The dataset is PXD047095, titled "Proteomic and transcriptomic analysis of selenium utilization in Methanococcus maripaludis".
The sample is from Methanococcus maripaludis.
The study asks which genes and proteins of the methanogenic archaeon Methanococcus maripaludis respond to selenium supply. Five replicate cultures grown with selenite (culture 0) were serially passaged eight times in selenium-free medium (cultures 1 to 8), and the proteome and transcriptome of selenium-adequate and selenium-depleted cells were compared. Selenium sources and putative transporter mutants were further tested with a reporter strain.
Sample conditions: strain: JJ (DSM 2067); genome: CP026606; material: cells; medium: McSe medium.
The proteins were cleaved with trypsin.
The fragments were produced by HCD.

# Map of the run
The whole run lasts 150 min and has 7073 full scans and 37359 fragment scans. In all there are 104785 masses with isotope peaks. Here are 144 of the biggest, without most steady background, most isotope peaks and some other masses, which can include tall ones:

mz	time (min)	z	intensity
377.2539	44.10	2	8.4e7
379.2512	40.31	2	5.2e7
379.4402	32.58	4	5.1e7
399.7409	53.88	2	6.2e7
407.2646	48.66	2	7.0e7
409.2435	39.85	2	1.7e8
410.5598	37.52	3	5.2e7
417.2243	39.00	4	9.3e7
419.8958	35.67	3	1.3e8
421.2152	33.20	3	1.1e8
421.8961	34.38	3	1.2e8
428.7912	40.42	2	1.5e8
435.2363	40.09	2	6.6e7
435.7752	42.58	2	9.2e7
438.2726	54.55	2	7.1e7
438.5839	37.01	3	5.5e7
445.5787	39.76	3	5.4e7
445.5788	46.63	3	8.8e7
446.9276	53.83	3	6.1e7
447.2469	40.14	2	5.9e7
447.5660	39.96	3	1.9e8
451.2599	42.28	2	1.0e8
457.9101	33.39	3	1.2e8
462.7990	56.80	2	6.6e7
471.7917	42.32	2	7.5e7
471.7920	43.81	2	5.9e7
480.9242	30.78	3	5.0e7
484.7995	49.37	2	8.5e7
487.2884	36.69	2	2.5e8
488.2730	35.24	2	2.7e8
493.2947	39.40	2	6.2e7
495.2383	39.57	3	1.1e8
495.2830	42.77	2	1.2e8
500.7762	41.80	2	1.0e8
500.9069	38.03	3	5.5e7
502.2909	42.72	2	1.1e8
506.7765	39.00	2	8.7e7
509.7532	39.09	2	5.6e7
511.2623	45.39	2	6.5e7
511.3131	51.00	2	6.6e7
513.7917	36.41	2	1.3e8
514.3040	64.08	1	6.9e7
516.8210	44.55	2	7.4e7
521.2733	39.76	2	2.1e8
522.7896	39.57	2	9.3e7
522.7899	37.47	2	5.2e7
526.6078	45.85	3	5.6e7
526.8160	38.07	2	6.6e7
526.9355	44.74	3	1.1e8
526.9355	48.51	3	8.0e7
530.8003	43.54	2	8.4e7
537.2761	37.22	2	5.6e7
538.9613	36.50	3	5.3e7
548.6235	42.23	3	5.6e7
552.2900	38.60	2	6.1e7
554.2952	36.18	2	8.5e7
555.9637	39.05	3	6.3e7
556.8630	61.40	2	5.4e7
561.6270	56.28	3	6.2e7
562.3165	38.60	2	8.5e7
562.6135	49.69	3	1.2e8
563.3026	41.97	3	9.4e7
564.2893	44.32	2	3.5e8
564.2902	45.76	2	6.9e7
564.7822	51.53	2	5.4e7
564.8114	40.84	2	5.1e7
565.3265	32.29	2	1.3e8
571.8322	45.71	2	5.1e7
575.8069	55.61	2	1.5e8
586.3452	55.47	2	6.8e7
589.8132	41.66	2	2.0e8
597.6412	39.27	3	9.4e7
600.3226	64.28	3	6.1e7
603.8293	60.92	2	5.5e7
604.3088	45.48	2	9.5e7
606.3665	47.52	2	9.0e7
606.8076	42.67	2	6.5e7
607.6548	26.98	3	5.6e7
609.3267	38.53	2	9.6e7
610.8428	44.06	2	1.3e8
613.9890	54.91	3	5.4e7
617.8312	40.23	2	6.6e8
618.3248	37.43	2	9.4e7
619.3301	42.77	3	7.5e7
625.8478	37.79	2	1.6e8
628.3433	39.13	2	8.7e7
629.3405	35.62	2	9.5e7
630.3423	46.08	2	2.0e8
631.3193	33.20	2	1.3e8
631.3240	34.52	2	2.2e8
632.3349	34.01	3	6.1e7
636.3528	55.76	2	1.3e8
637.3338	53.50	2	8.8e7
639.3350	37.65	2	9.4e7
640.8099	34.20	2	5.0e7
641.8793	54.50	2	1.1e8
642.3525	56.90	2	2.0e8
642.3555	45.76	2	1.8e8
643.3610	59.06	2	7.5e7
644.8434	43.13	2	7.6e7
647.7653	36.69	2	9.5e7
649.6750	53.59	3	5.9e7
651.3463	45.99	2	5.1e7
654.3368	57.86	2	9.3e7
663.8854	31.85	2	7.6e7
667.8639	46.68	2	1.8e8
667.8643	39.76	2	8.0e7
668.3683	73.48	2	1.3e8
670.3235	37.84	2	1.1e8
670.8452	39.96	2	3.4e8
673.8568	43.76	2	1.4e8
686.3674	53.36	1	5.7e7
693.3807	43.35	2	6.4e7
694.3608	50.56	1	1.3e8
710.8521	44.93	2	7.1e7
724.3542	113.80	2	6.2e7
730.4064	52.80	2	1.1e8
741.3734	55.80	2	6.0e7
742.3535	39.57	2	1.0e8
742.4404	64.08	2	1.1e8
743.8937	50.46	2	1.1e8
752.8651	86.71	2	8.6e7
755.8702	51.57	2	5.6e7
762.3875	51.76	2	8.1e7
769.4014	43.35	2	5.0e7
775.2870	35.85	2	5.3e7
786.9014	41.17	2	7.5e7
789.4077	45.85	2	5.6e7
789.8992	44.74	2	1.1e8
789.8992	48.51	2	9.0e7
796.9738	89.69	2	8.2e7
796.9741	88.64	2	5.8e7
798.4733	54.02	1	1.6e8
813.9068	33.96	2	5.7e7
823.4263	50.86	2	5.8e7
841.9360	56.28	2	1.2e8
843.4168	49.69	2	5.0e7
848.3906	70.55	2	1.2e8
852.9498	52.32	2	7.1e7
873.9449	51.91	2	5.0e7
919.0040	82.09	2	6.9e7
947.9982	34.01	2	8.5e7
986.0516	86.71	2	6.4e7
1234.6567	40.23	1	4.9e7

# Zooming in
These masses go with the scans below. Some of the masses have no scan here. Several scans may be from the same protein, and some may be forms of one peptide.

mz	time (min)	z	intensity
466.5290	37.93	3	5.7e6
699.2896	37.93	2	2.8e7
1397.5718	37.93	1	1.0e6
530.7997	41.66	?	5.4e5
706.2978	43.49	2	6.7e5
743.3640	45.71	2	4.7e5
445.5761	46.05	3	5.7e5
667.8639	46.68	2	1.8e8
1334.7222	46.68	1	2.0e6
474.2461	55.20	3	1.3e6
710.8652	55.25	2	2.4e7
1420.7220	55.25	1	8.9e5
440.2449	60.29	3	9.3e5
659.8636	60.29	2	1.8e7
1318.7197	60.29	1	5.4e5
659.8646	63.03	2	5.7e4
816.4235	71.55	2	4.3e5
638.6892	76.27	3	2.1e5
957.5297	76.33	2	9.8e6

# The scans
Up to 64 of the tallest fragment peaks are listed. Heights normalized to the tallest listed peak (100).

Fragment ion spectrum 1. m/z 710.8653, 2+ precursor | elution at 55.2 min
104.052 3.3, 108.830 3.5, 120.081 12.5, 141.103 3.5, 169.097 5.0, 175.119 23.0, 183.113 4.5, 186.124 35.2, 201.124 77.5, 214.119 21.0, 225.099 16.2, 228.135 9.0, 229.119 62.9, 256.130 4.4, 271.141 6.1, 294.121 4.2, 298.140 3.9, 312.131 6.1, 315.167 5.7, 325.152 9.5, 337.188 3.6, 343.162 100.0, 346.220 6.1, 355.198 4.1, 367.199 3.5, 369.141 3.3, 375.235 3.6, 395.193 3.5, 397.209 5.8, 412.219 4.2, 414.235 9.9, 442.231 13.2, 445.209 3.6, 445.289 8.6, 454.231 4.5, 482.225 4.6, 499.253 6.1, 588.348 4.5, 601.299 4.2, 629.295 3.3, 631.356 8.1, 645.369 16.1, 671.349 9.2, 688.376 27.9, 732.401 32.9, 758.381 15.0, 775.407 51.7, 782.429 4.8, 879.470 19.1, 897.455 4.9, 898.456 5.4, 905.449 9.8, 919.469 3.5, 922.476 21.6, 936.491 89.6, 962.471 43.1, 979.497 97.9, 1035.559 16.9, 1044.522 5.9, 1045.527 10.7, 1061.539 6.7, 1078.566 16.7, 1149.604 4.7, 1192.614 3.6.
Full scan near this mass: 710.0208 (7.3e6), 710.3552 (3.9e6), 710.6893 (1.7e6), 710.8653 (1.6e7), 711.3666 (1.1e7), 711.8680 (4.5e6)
First choice: DLNVGFSGGEVK[Carbamyl]R - probable
Source protein: ABC transporter ATP-binding protein (yurY, A0A2L1CCE6)
Assigned peaks: y1 +R 175.119, y2 +K[Carbamyl] 346.220, y3 +V 445.289, y5 +GE 631.356, y6 +G 688.376, y7 +S 775.407, y8 +F 922.476, y9 +G 979.497, y10 +V 1078.566, y11 +N 1192.614, b2 +DL 229.119, b3 +N 343.162, b4 +V 442.231, b5 +G 499.253, y6-17 671.349, y7-17 758.381, y8-17 905.449, y9-17 962.471, y10-17 1061.539, b3-18 325.152, b5-17 482.225, b6-17 629.295, a2 201.124, a3 315.167, a4 414.235, internal-NV-28 186.124, internal-NV 214.119, internal-LN 228.135, internal-NVG 271.141, Imm-F 120.081

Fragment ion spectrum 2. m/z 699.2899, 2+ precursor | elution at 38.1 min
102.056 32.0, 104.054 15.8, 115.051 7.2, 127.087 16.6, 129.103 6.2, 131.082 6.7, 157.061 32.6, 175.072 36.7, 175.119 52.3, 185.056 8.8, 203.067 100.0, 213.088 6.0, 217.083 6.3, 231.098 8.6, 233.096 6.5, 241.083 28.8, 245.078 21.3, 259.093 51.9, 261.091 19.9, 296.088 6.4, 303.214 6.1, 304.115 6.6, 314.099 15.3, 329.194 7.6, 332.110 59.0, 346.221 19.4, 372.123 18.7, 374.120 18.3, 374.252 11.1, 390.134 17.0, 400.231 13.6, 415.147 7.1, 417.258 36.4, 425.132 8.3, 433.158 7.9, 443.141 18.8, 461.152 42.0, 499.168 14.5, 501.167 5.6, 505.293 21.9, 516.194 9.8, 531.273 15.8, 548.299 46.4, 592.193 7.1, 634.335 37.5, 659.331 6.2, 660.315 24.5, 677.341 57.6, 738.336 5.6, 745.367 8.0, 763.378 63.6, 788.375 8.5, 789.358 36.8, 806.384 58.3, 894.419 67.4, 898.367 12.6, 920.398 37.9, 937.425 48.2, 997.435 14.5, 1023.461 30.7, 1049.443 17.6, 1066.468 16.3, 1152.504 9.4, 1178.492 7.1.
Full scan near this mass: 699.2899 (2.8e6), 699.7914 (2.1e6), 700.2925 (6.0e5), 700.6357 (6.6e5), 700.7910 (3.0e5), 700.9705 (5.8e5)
First choice: SDEEMEEMAK[Carbamyl]R - probable
Source protein: ABC transporter ATP-binding protein (yurY, A0A2L1CCE6)
Assigned peaks: y1 +R 175.119, y2 +K[Carbamyl] 346.221, y3 +A 417.258, y4 +M 548.299, y5 +E 677.341, y6 +E 806.384, y7 +M 937.425, y8 +E 1066.468, b2 +SD 203.067, b3 +E 332.110, b4 +E 461.152, b5 +M 592.193, y2-17 329.194, y3-17 400.231, y4-17 531.273, y5-18 659.331, y5-17 660.315, y6-18 788.375, y6-17 789.358, y7-17 920.398, y8-17 1049.443, y9-17 1178.492, b2-18 185.056, b3-18 314.099, b4-18 443.141, a2 175.072, a3 304.115, a4 433.158, internal-DE-28 217.083, internal-EE-28 231.098, internal-EM-28 233.096, internal-EE-18 241.083, internal-DE 245.078, internal-EE 259.093, internal-EM 261.091, internal-EEM-18 372.123, internal-DEE 374.120, internal-EEM 390.134, Imm-E 102.056, Imm-M 104.054

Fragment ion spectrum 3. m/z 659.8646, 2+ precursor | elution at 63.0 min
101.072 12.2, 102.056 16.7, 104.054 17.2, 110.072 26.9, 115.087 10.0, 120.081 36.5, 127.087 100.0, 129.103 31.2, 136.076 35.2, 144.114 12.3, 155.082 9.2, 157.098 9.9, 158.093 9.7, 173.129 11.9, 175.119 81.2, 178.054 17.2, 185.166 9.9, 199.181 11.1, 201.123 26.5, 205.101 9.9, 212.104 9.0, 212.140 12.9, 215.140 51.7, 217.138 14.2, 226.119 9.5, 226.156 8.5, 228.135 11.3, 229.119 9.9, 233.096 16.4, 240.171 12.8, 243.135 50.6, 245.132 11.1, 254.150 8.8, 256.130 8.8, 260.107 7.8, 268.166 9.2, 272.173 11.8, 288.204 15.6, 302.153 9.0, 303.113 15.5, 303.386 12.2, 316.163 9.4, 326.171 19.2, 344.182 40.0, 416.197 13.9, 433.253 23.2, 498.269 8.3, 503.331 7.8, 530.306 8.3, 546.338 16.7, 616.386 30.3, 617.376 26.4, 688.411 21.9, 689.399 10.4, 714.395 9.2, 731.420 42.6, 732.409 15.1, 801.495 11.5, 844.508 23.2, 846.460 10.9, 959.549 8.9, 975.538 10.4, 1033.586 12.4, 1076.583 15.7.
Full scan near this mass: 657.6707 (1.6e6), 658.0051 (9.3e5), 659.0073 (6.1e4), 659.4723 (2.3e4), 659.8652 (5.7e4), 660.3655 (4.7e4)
First choice: LETMINAISK[Carbamyl]R - probable
Source protein: ABC transporter ATP-binding protein (yurY, A0A2L1CCE6)
Assigned peaks: y1 +R 175.119, y3 +SK[Carbamyl] 433.253, y4 +I 546.338, y5 +A 617.376, y6 +N 731.420, y7 +I 844.508, y8 +M 975.538, y9 +T 1076.583, b2 +LE 243.135, b3 +T 344.182, y1-17 158.093, y6-17 714.395, b3-18 326.171, a2 215.140, Imm-E 102.056, Imm-M 104.054

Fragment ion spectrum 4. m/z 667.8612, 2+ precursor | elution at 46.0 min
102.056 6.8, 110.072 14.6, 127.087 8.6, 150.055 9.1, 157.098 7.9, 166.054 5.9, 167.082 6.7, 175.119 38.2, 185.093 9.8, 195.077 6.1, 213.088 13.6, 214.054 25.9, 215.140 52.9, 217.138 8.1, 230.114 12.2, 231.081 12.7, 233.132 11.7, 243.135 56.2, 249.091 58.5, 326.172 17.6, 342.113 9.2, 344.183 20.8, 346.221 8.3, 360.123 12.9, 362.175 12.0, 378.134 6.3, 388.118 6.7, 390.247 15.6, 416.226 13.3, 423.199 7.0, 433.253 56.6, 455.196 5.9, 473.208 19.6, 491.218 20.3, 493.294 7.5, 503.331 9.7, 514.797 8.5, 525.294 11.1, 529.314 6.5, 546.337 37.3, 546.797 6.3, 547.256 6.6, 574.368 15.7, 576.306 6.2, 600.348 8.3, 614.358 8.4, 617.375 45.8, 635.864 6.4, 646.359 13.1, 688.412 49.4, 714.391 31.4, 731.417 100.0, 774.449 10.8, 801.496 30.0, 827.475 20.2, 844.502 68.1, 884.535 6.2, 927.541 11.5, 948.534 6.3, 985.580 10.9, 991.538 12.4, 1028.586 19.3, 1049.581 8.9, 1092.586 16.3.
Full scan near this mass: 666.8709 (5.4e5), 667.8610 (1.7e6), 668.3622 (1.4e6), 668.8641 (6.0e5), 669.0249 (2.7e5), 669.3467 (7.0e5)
Against scan 3, the neutral mass is about 15.99 Da heavier. Recurring here: that scan's b2, b3, y1, y3, y4, y5, y6 and y7. Moved by the same mass: that scan's y8 to 991.538, y9 to 1092.586.
First choice: LETM[Oxidation]INAISK[Carbamyl]R - probable
Source protein: ABC transporter ATP-binding protein (yurY, A0A2L1CCE6)
Assigned peaks: y1 +R 175.119, y2 +K[Carbamyl] 346.221, y3 +S 433.253, y4 +I 546.337, y5 +A 617.375, y6 +N 731.417, y7 +I 844.502, y8 +M[Oxidation] 991.538, y9 +T 1092.586, y9(2+) 546.797, b2 +LE 243.135, b3 +T 344.183, b4 +M[Oxidation] 491.218, y3-17 416.226, y4-17 529.314, y5-17 600.348, y6-17 714.391, y7-17 827.475, y8-64 927.541, y9-64 1028.586, y9-64(2+) 514.797, b3-18 326.172, b4-18 473.208, a2 215.140, precursor-64(2+) 635.864, internal-TM[Oxidation]-18 231.081, internal-TM[Oxidation] 249.091, internal-ETM[Oxidation]-18 360.123, internal-TM[Oxidation]I 362.175, internal-ETM[Oxidation] 378.134, Imm-E 102.056

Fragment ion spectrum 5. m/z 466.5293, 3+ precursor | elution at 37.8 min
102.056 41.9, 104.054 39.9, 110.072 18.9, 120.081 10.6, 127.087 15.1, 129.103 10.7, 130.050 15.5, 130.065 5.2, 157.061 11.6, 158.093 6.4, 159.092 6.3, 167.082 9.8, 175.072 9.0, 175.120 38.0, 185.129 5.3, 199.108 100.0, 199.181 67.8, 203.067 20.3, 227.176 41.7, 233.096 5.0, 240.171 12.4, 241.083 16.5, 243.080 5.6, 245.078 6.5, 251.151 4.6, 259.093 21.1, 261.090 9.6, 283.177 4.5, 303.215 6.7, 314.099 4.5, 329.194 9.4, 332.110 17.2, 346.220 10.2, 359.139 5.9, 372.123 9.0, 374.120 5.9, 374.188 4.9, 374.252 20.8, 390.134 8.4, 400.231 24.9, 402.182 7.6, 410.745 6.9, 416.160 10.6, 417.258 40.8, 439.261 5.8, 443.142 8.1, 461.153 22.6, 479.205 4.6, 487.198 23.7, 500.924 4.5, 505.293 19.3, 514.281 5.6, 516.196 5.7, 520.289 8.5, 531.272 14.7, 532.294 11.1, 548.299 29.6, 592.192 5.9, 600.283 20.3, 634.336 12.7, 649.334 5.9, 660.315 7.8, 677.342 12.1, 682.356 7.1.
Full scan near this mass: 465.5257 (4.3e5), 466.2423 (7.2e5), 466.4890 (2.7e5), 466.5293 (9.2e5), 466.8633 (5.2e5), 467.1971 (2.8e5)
The same neutral mass as scan 2, at another charge and at about the same time. The peaks in common include that scan's b3, b4, b5, y1, y2, y3, y4 and y5.
First choice: SDEEMEEMAK[Carbamyl]R - probable
Source protein: ABC transporter ATP-binding protein (yurY, A0A2L1CCE6)
Assigned peaks: y1 +R 175.120, y2 +K[Carbamyl] 346.220, y3 +A 417.258, y4 +M 548.299, y5 +E 677.342, b2 +SD 203.067, b3 +E 332.110, b4 +E 461.153, b5 +M 592.192, y1-17 158.093, y2-17 329.194, y3-17 400.231, y4-17 531.272, y5-17 660.315, b3-18 314.099, b4-18 443.142, a2 175.072, internal-EEM-18 372.123, internal-DEE 374.120, internal-MAK[Carbamyl] 374.188, internal-EEM 390.134, Imm-E 102.056, Imm-M 104.054

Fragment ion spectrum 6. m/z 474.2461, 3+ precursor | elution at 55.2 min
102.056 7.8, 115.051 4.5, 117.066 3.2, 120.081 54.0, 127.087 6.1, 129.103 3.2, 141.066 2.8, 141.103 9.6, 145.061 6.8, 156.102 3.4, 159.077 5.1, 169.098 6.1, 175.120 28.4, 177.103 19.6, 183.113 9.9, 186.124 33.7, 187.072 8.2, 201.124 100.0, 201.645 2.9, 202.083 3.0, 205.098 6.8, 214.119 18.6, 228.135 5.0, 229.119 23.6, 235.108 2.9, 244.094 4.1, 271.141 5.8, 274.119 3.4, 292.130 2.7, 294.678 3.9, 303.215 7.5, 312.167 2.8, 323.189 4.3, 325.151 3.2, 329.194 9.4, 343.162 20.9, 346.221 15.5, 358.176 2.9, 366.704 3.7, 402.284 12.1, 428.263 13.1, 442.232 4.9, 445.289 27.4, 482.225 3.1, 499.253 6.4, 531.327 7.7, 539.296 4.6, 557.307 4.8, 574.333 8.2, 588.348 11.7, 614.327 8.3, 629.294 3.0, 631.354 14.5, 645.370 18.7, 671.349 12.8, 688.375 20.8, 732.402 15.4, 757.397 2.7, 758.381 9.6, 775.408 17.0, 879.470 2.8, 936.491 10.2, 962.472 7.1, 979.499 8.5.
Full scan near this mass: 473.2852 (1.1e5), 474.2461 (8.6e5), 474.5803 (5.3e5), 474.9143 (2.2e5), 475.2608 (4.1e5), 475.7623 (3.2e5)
Same neutral mass and time as scan 1, whose b4, b5, y2, y3, y5, y6, y7 and y9 recur. So this is probably the same peptide, although on its own this scan gives no match.
First choice: not identified

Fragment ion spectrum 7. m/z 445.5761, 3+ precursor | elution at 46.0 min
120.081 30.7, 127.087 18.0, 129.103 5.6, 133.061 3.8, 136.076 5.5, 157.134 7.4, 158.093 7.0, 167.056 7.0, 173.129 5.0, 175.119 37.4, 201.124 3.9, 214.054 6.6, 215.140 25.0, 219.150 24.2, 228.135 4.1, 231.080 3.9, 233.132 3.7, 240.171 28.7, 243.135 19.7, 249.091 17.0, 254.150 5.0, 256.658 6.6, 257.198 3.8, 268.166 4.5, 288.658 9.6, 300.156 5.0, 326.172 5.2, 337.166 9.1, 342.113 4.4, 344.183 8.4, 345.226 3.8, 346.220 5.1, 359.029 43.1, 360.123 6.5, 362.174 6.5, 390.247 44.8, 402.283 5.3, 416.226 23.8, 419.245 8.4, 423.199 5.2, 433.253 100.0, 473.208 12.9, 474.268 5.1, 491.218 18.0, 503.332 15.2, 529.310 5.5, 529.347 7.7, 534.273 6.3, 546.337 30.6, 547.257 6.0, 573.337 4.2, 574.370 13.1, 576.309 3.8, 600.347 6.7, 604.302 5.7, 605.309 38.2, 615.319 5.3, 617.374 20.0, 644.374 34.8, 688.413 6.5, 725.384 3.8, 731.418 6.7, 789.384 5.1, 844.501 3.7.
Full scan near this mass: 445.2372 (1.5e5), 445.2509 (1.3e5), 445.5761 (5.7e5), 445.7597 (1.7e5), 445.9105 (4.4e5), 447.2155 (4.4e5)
Same neutral mass as scan 4, at another charge and at about the same time. Shared peaks include that scan's b4, y1, y2, y3, y4, y5, y6 and y7.
First choice: LETM[Oxidation]INAISK[Carbamyl]R - probable
Source protein: ABC transporter ATP-binding protein (yurY, A0A2L1CCE6)
Assigned peaks: y1 +R 175.119, y2 +K[Carbamyl] 346.220, y3 +S 433.253, y4 +I 546.337, y5 +A 617.374, y6 +N 731.418, y7 +I 844.501, b2 +LE 243.135, b3 +T 344.183, b4 +M[Oxidation] 491.218, b5 +I 604.302, b7 +NA 789.384, y1-17 158.093, y3-17 416.226, y4-17 529.310, y5-17 600.347, b3-18 326.172, b4-18 473.208, b7-64 725.384, a2 215.140, a5 576.309, internal-IS-28 173.129, internal-IS 201.124, internal-IN 228.135, internal-TM[Oxidation]-18 231.080, internal-TM[Oxidation] 249.091, internal-TM[Oxidation]I 362.174

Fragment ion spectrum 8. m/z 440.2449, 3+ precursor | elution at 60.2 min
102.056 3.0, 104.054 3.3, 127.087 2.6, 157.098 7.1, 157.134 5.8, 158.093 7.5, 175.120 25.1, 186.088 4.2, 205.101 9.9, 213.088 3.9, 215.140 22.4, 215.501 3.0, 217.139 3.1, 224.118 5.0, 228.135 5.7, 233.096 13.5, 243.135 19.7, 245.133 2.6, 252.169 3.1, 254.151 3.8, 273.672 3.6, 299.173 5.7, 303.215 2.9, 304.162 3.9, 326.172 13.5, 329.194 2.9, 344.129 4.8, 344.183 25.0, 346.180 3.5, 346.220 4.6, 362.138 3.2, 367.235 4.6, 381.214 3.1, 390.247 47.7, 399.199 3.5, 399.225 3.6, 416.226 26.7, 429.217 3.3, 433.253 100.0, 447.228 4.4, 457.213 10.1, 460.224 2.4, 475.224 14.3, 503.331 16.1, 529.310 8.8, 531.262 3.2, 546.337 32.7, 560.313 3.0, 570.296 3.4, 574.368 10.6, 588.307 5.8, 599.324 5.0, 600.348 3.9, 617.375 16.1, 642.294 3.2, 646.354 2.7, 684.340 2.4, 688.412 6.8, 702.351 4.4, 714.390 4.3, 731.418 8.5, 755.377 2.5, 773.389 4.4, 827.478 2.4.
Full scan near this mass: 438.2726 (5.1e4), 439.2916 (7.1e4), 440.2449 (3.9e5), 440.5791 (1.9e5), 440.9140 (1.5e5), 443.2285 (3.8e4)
Same neutral mass as scan 3, at another charge, but 3 min earlier. The peaks in common include scan 3's b2, b3, y1, y3, y4, y5 and y6.
First choice: LETMINAISK[Carbamyl]R - probable
Source protein: ABC transporter ATP-binding protein (yurY, A0A2L1CCE6)
Assigned peaks: y1 +R 175.120, y2 +K[Carbamyl] 346.220, y3 +S 433.253, y4 +I 546.337, y4(2+) 273.672, y5 +A 617.375, y6 +N 731.418, b2 +LE 243.135, b3 +T 344.183, b4 +M 475.224, b5 +I 588.307, b6 +N 702.351, b7 +A 773.389, y1-17 158.093, y2-17 329.194, y3-17 416.226, y4-17 529.310, y5-17 600.348, y6-17 714.390, y7-17 827.478, b3-18 326.172, b4-18 457.213, b5-18 570.296, b6-18 684.340, b7-18 755.377, a2 215.140, a4 447.228, a5 560.313, internal-NA 186.088, internal-TM-28 205.101, internal-MI-28 217.139, internal-IN 228.135, internal-TM 233.096, internal-MI 245.133, internal-INA 299.173, internal-ETM-18 344.129, internal-TMI 346.180, internal-ETM 362.138, internal-TMIN 460.224, Imm-E 102.056, Imm-M 104.054

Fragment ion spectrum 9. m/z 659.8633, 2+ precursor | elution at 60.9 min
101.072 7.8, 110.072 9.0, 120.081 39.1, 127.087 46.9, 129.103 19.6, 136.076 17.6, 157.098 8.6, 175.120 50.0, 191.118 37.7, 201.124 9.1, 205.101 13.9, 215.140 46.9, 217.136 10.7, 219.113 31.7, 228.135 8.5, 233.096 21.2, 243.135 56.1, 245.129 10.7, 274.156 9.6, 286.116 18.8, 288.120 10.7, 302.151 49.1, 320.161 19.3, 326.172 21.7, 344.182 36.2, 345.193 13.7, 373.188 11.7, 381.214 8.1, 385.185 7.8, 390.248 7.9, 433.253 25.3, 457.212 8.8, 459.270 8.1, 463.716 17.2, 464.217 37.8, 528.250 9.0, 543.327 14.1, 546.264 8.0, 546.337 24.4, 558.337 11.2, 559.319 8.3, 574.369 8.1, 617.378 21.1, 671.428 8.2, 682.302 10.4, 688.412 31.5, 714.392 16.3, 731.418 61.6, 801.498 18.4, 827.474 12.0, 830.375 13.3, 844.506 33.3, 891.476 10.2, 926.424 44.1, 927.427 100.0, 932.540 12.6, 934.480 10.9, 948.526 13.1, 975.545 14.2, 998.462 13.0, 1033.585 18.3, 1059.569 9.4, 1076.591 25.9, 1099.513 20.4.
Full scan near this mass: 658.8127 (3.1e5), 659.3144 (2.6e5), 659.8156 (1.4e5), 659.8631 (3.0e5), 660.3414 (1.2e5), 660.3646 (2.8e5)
The same neutral mass as scan 8, in a different charge state. Recurring here: scan 8's b2, b3, y1, y3, y4, y5 and y6.
First choice: LETMINAISK[Carbamyl]R - probable
Source protein: ABC transporter ATP-binding protein (yurY, A0A2L1CCE6)
Assigned peaks: y1 +R 175.120, y3 +SK[Carbamyl] 433.253, y4 +I 546.337, y5 +A 617.378, y6 +N 731.418, y7 +I 844.506, y8 +M 975.545, y9 +T 1076.591, b2 +LE 243.135, b3 +T 344.182, y6-17 714.392, y7-17 827.474, y9-17 1059.569, b3-18 326.172, b4-18 457.212, a2 215.140

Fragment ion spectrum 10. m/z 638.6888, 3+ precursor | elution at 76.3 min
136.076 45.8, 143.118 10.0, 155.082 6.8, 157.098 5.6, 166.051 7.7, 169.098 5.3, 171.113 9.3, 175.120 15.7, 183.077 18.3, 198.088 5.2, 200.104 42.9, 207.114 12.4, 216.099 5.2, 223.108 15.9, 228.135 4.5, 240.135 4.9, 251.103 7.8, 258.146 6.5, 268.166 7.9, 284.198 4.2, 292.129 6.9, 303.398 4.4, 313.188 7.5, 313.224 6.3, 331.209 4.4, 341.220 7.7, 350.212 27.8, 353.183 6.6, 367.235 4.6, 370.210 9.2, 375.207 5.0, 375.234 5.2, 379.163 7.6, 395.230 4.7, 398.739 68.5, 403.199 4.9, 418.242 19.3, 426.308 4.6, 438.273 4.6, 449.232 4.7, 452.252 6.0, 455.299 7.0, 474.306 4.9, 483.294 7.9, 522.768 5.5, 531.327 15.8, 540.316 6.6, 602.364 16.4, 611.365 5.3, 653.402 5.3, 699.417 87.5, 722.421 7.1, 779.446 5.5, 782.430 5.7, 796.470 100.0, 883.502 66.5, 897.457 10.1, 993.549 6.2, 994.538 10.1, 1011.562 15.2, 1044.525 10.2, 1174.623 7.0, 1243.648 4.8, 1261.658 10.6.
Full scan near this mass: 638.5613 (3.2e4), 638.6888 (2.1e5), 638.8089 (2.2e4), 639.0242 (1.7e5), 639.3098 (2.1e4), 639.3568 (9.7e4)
First choice: AQLGIGISYQSPPAISGVR - confident
Source protein: ABC transporter ATP-binding protein (yurY, A0A2L1CCE6)
Assigned peaks: y1 +R 175.120, y3 +GV 331.209, y4 +S 418.242, y5 +I 531.327, y6 +A 602.364, y7 +P 699.417, y7(2+) 350.212, y8 +P 796.470, y8(2+) 398.739, y9 +S 883.502, y10 +Q 1011.562, y11 +Y 1174.623, y12 +S 1261.658, b2 +AQ 200.104, b3 +L 313.188, b4 +G 370.210, b5 +I 483.294, b6 +G 540.316, b7 +I 653.402, y8-17 779.446, y10-18 993.549, y10-17 994.538, y12-18 1243.648, b2-17 183.077, b4-17 353.183, b8-18 722.421, a5 455.299, internal-LG-28 143.118, internal-GV 157.098, internal-PA 169.098, internal-LG 171.113, internal-QS-18 198.088, internal-QS 216.099, internal-SY-28 223.108, internal-GIG 228.135, internal-GIS-18 240.135, internal-SY 251.103, internal-GIS 258.146, internal-LGI 284.198, internal-YQ 292.129, internal-LGIG 341.220, internal-SYQ 379.163, Imm-Y 136.076

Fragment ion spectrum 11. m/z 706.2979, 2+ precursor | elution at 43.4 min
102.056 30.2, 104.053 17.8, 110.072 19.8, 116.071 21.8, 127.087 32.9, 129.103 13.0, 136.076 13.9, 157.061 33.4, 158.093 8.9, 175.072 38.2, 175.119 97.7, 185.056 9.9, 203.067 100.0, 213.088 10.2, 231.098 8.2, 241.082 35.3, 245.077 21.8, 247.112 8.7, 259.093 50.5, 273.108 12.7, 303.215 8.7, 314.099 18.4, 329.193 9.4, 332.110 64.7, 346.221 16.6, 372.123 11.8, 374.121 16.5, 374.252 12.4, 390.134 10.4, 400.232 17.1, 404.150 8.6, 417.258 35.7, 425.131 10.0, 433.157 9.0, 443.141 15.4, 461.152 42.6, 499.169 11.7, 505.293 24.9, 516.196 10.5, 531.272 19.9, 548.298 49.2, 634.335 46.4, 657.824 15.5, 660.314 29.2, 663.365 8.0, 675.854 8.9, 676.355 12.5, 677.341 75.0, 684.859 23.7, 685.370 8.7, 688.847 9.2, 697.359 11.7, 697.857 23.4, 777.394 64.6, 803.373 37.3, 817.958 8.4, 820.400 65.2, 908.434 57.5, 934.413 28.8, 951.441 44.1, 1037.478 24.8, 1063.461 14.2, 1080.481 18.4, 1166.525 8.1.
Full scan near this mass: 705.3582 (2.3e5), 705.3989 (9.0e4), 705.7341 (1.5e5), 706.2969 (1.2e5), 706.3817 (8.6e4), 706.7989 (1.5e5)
Against scan 5, this peptide measures about 14.02 Da heavier. Shared peaks include scan 5's b2, b3, b4 and y1.
First choice: SDEEME[Carbamidomethyl]EMAKR - likely
Source protein: ABC transporter ATP-binding protein (yurY, A0A2L1CCE6), if the peptide is right
Assigned peaks: y1 +R 175.119, y2 +K 303.215, y3 +A 374.252, y4 +M 505.293, y5 +E 634.335, y6 +E[Carbamidomethyl] 820.400, y7 +M 951.441, y8 +E 1080.481, b2 +SD 203.067, b3 +E 332.110, b4 +E 461.152, y1-17 158.093, y6-17 803.373, y7-17 934.413, y8-17 1063.461, b2-18 185.056, b3-18 314.099, b4-18 443.141, a2 175.072, a4 433.157, internal-EE-28 231.098, internal-EE-18 241.082, internal-DE 245.077, internal-EE 259.093, internal-EEM-18 372.123, internal-DEE 374.121, internal-EEM 390.134, Imm-E 102.056, Imm-M 104.053

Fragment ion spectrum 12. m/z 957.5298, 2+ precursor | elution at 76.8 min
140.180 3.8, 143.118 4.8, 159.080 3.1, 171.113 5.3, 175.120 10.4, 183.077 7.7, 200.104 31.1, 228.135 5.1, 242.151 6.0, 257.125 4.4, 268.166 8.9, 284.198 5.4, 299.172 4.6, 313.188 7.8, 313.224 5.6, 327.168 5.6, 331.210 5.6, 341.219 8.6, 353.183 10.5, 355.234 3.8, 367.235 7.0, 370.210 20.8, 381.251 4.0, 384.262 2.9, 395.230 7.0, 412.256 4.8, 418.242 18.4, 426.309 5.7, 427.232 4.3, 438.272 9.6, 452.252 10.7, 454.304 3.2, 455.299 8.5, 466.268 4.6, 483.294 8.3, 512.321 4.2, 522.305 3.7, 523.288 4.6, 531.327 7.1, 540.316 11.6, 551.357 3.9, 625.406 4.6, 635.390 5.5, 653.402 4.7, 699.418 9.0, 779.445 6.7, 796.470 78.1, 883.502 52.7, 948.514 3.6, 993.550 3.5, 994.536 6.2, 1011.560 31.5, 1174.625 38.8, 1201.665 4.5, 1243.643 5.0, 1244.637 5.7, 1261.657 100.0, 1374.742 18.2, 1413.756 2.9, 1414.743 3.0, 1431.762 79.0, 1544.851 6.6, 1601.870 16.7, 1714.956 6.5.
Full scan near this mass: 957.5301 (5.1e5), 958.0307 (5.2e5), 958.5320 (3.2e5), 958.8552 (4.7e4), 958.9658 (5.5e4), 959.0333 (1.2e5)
The same neutral mass as scan 10, at another charge and at about the same time. The peaks in common include that scan's y4, y5, y7, y8, y9, y10, y11 and y12.
First choice: AQLGIGISYQSPPAISGVR - confident
Source protein: ABC transporter ATP-binding protein (yurY, A0A2L1CCE6)
Assigned peaks: y1 +R 175.120, y3 +GV 331.210, y4 +S 418.242, y5 +I 531.327, y7 +PA 699.418, y8 +P 796.470, y9 +S 883.502, y10 +Q 1011.560, y11 +Y 1174.625, y12 +S 1261.657, y13 +I 1374.742, y14 +G 1431.762, y15 +I 1544.851, y16 +G 1601.870, y17 +L 1714.956, b2 +AQ 200.104, b3 +L 313.188, b4 +G 370.210, b5 +I 483.294, b6 +G 540.316, b7 +I 653.402, y8-17 779.445, y10-18 993.550, y10-17 994.536, y12-18 1243.643, y12-17 1244.637, y14-18 1413.756, y14-17 1414.743, b2-17 183.077, b4-17 353.183, b5-17 466.268, b6-18 522.305, b6-17 523.288, b7-18 635.390, a5 455.299, a6 512.321, a7 625.406, precursor-18(2+) 948.514, internal-LG-28 143.118, internal-LG 171.113, internal-GIG 228.135, internal-QL 242.151, internal-LGI 284.198, internal-QLG 299.172, internal-LGIG 341.219, internal-QLGI 412.256

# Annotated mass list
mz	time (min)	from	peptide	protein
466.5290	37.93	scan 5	SDEEMEEMAK[Carbamyl]R	yurY
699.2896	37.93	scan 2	SDEEMEEMAK[Carbamyl]R	yurY
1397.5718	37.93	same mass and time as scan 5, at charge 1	SDEEMEEMAK[Carbamyl]R	yurY
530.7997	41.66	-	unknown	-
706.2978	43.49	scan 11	SDEEME[Carbamidomethyl]EMAKR (uncertain)	yurY, if the peptide is right
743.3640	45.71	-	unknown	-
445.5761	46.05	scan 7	LETM[Oxidation]INAISK[Carbamyl]R	yurY
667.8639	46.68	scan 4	LETM[Oxidation]INAISK[Carbamyl]R	yurY
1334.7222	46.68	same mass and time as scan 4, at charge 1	LETM[Oxidation]INAISK[Carbamyl]R	yurY
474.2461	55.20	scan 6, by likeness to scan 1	DLNVGFSGGEVK[Carbamyl]R	yurY
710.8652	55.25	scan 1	DLNVGFSGGEVK[Carbamyl]R	yurY
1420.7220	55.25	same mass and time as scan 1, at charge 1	DLNVGFSGGEVK[Carbamyl]R	yurY
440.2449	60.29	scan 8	LETMINAISK[Carbamyl]R	yurY
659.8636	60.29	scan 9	LETMINAISK[Carbamyl]R	yurY
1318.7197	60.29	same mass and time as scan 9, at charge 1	LETMINAISK[Carbamyl]R	yurY
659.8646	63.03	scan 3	LETMINAISK[Carbamyl]R	yurY
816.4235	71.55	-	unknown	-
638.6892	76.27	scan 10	AQLGIGISYQSPPAISGVR	yurY
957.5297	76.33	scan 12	AQLGIGISYQSPPAISGVR	yurY

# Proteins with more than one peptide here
- Scans 1, 2, 3, 4, 5, 7, 8, 9, 10 and 12: 4 peptides of ABC transporter ATP-binding protein (yurY, A0A2L1CCE6). These scans cover residues 76-116 and 126-138 of its 248 residues. Scan 11 may belong here too.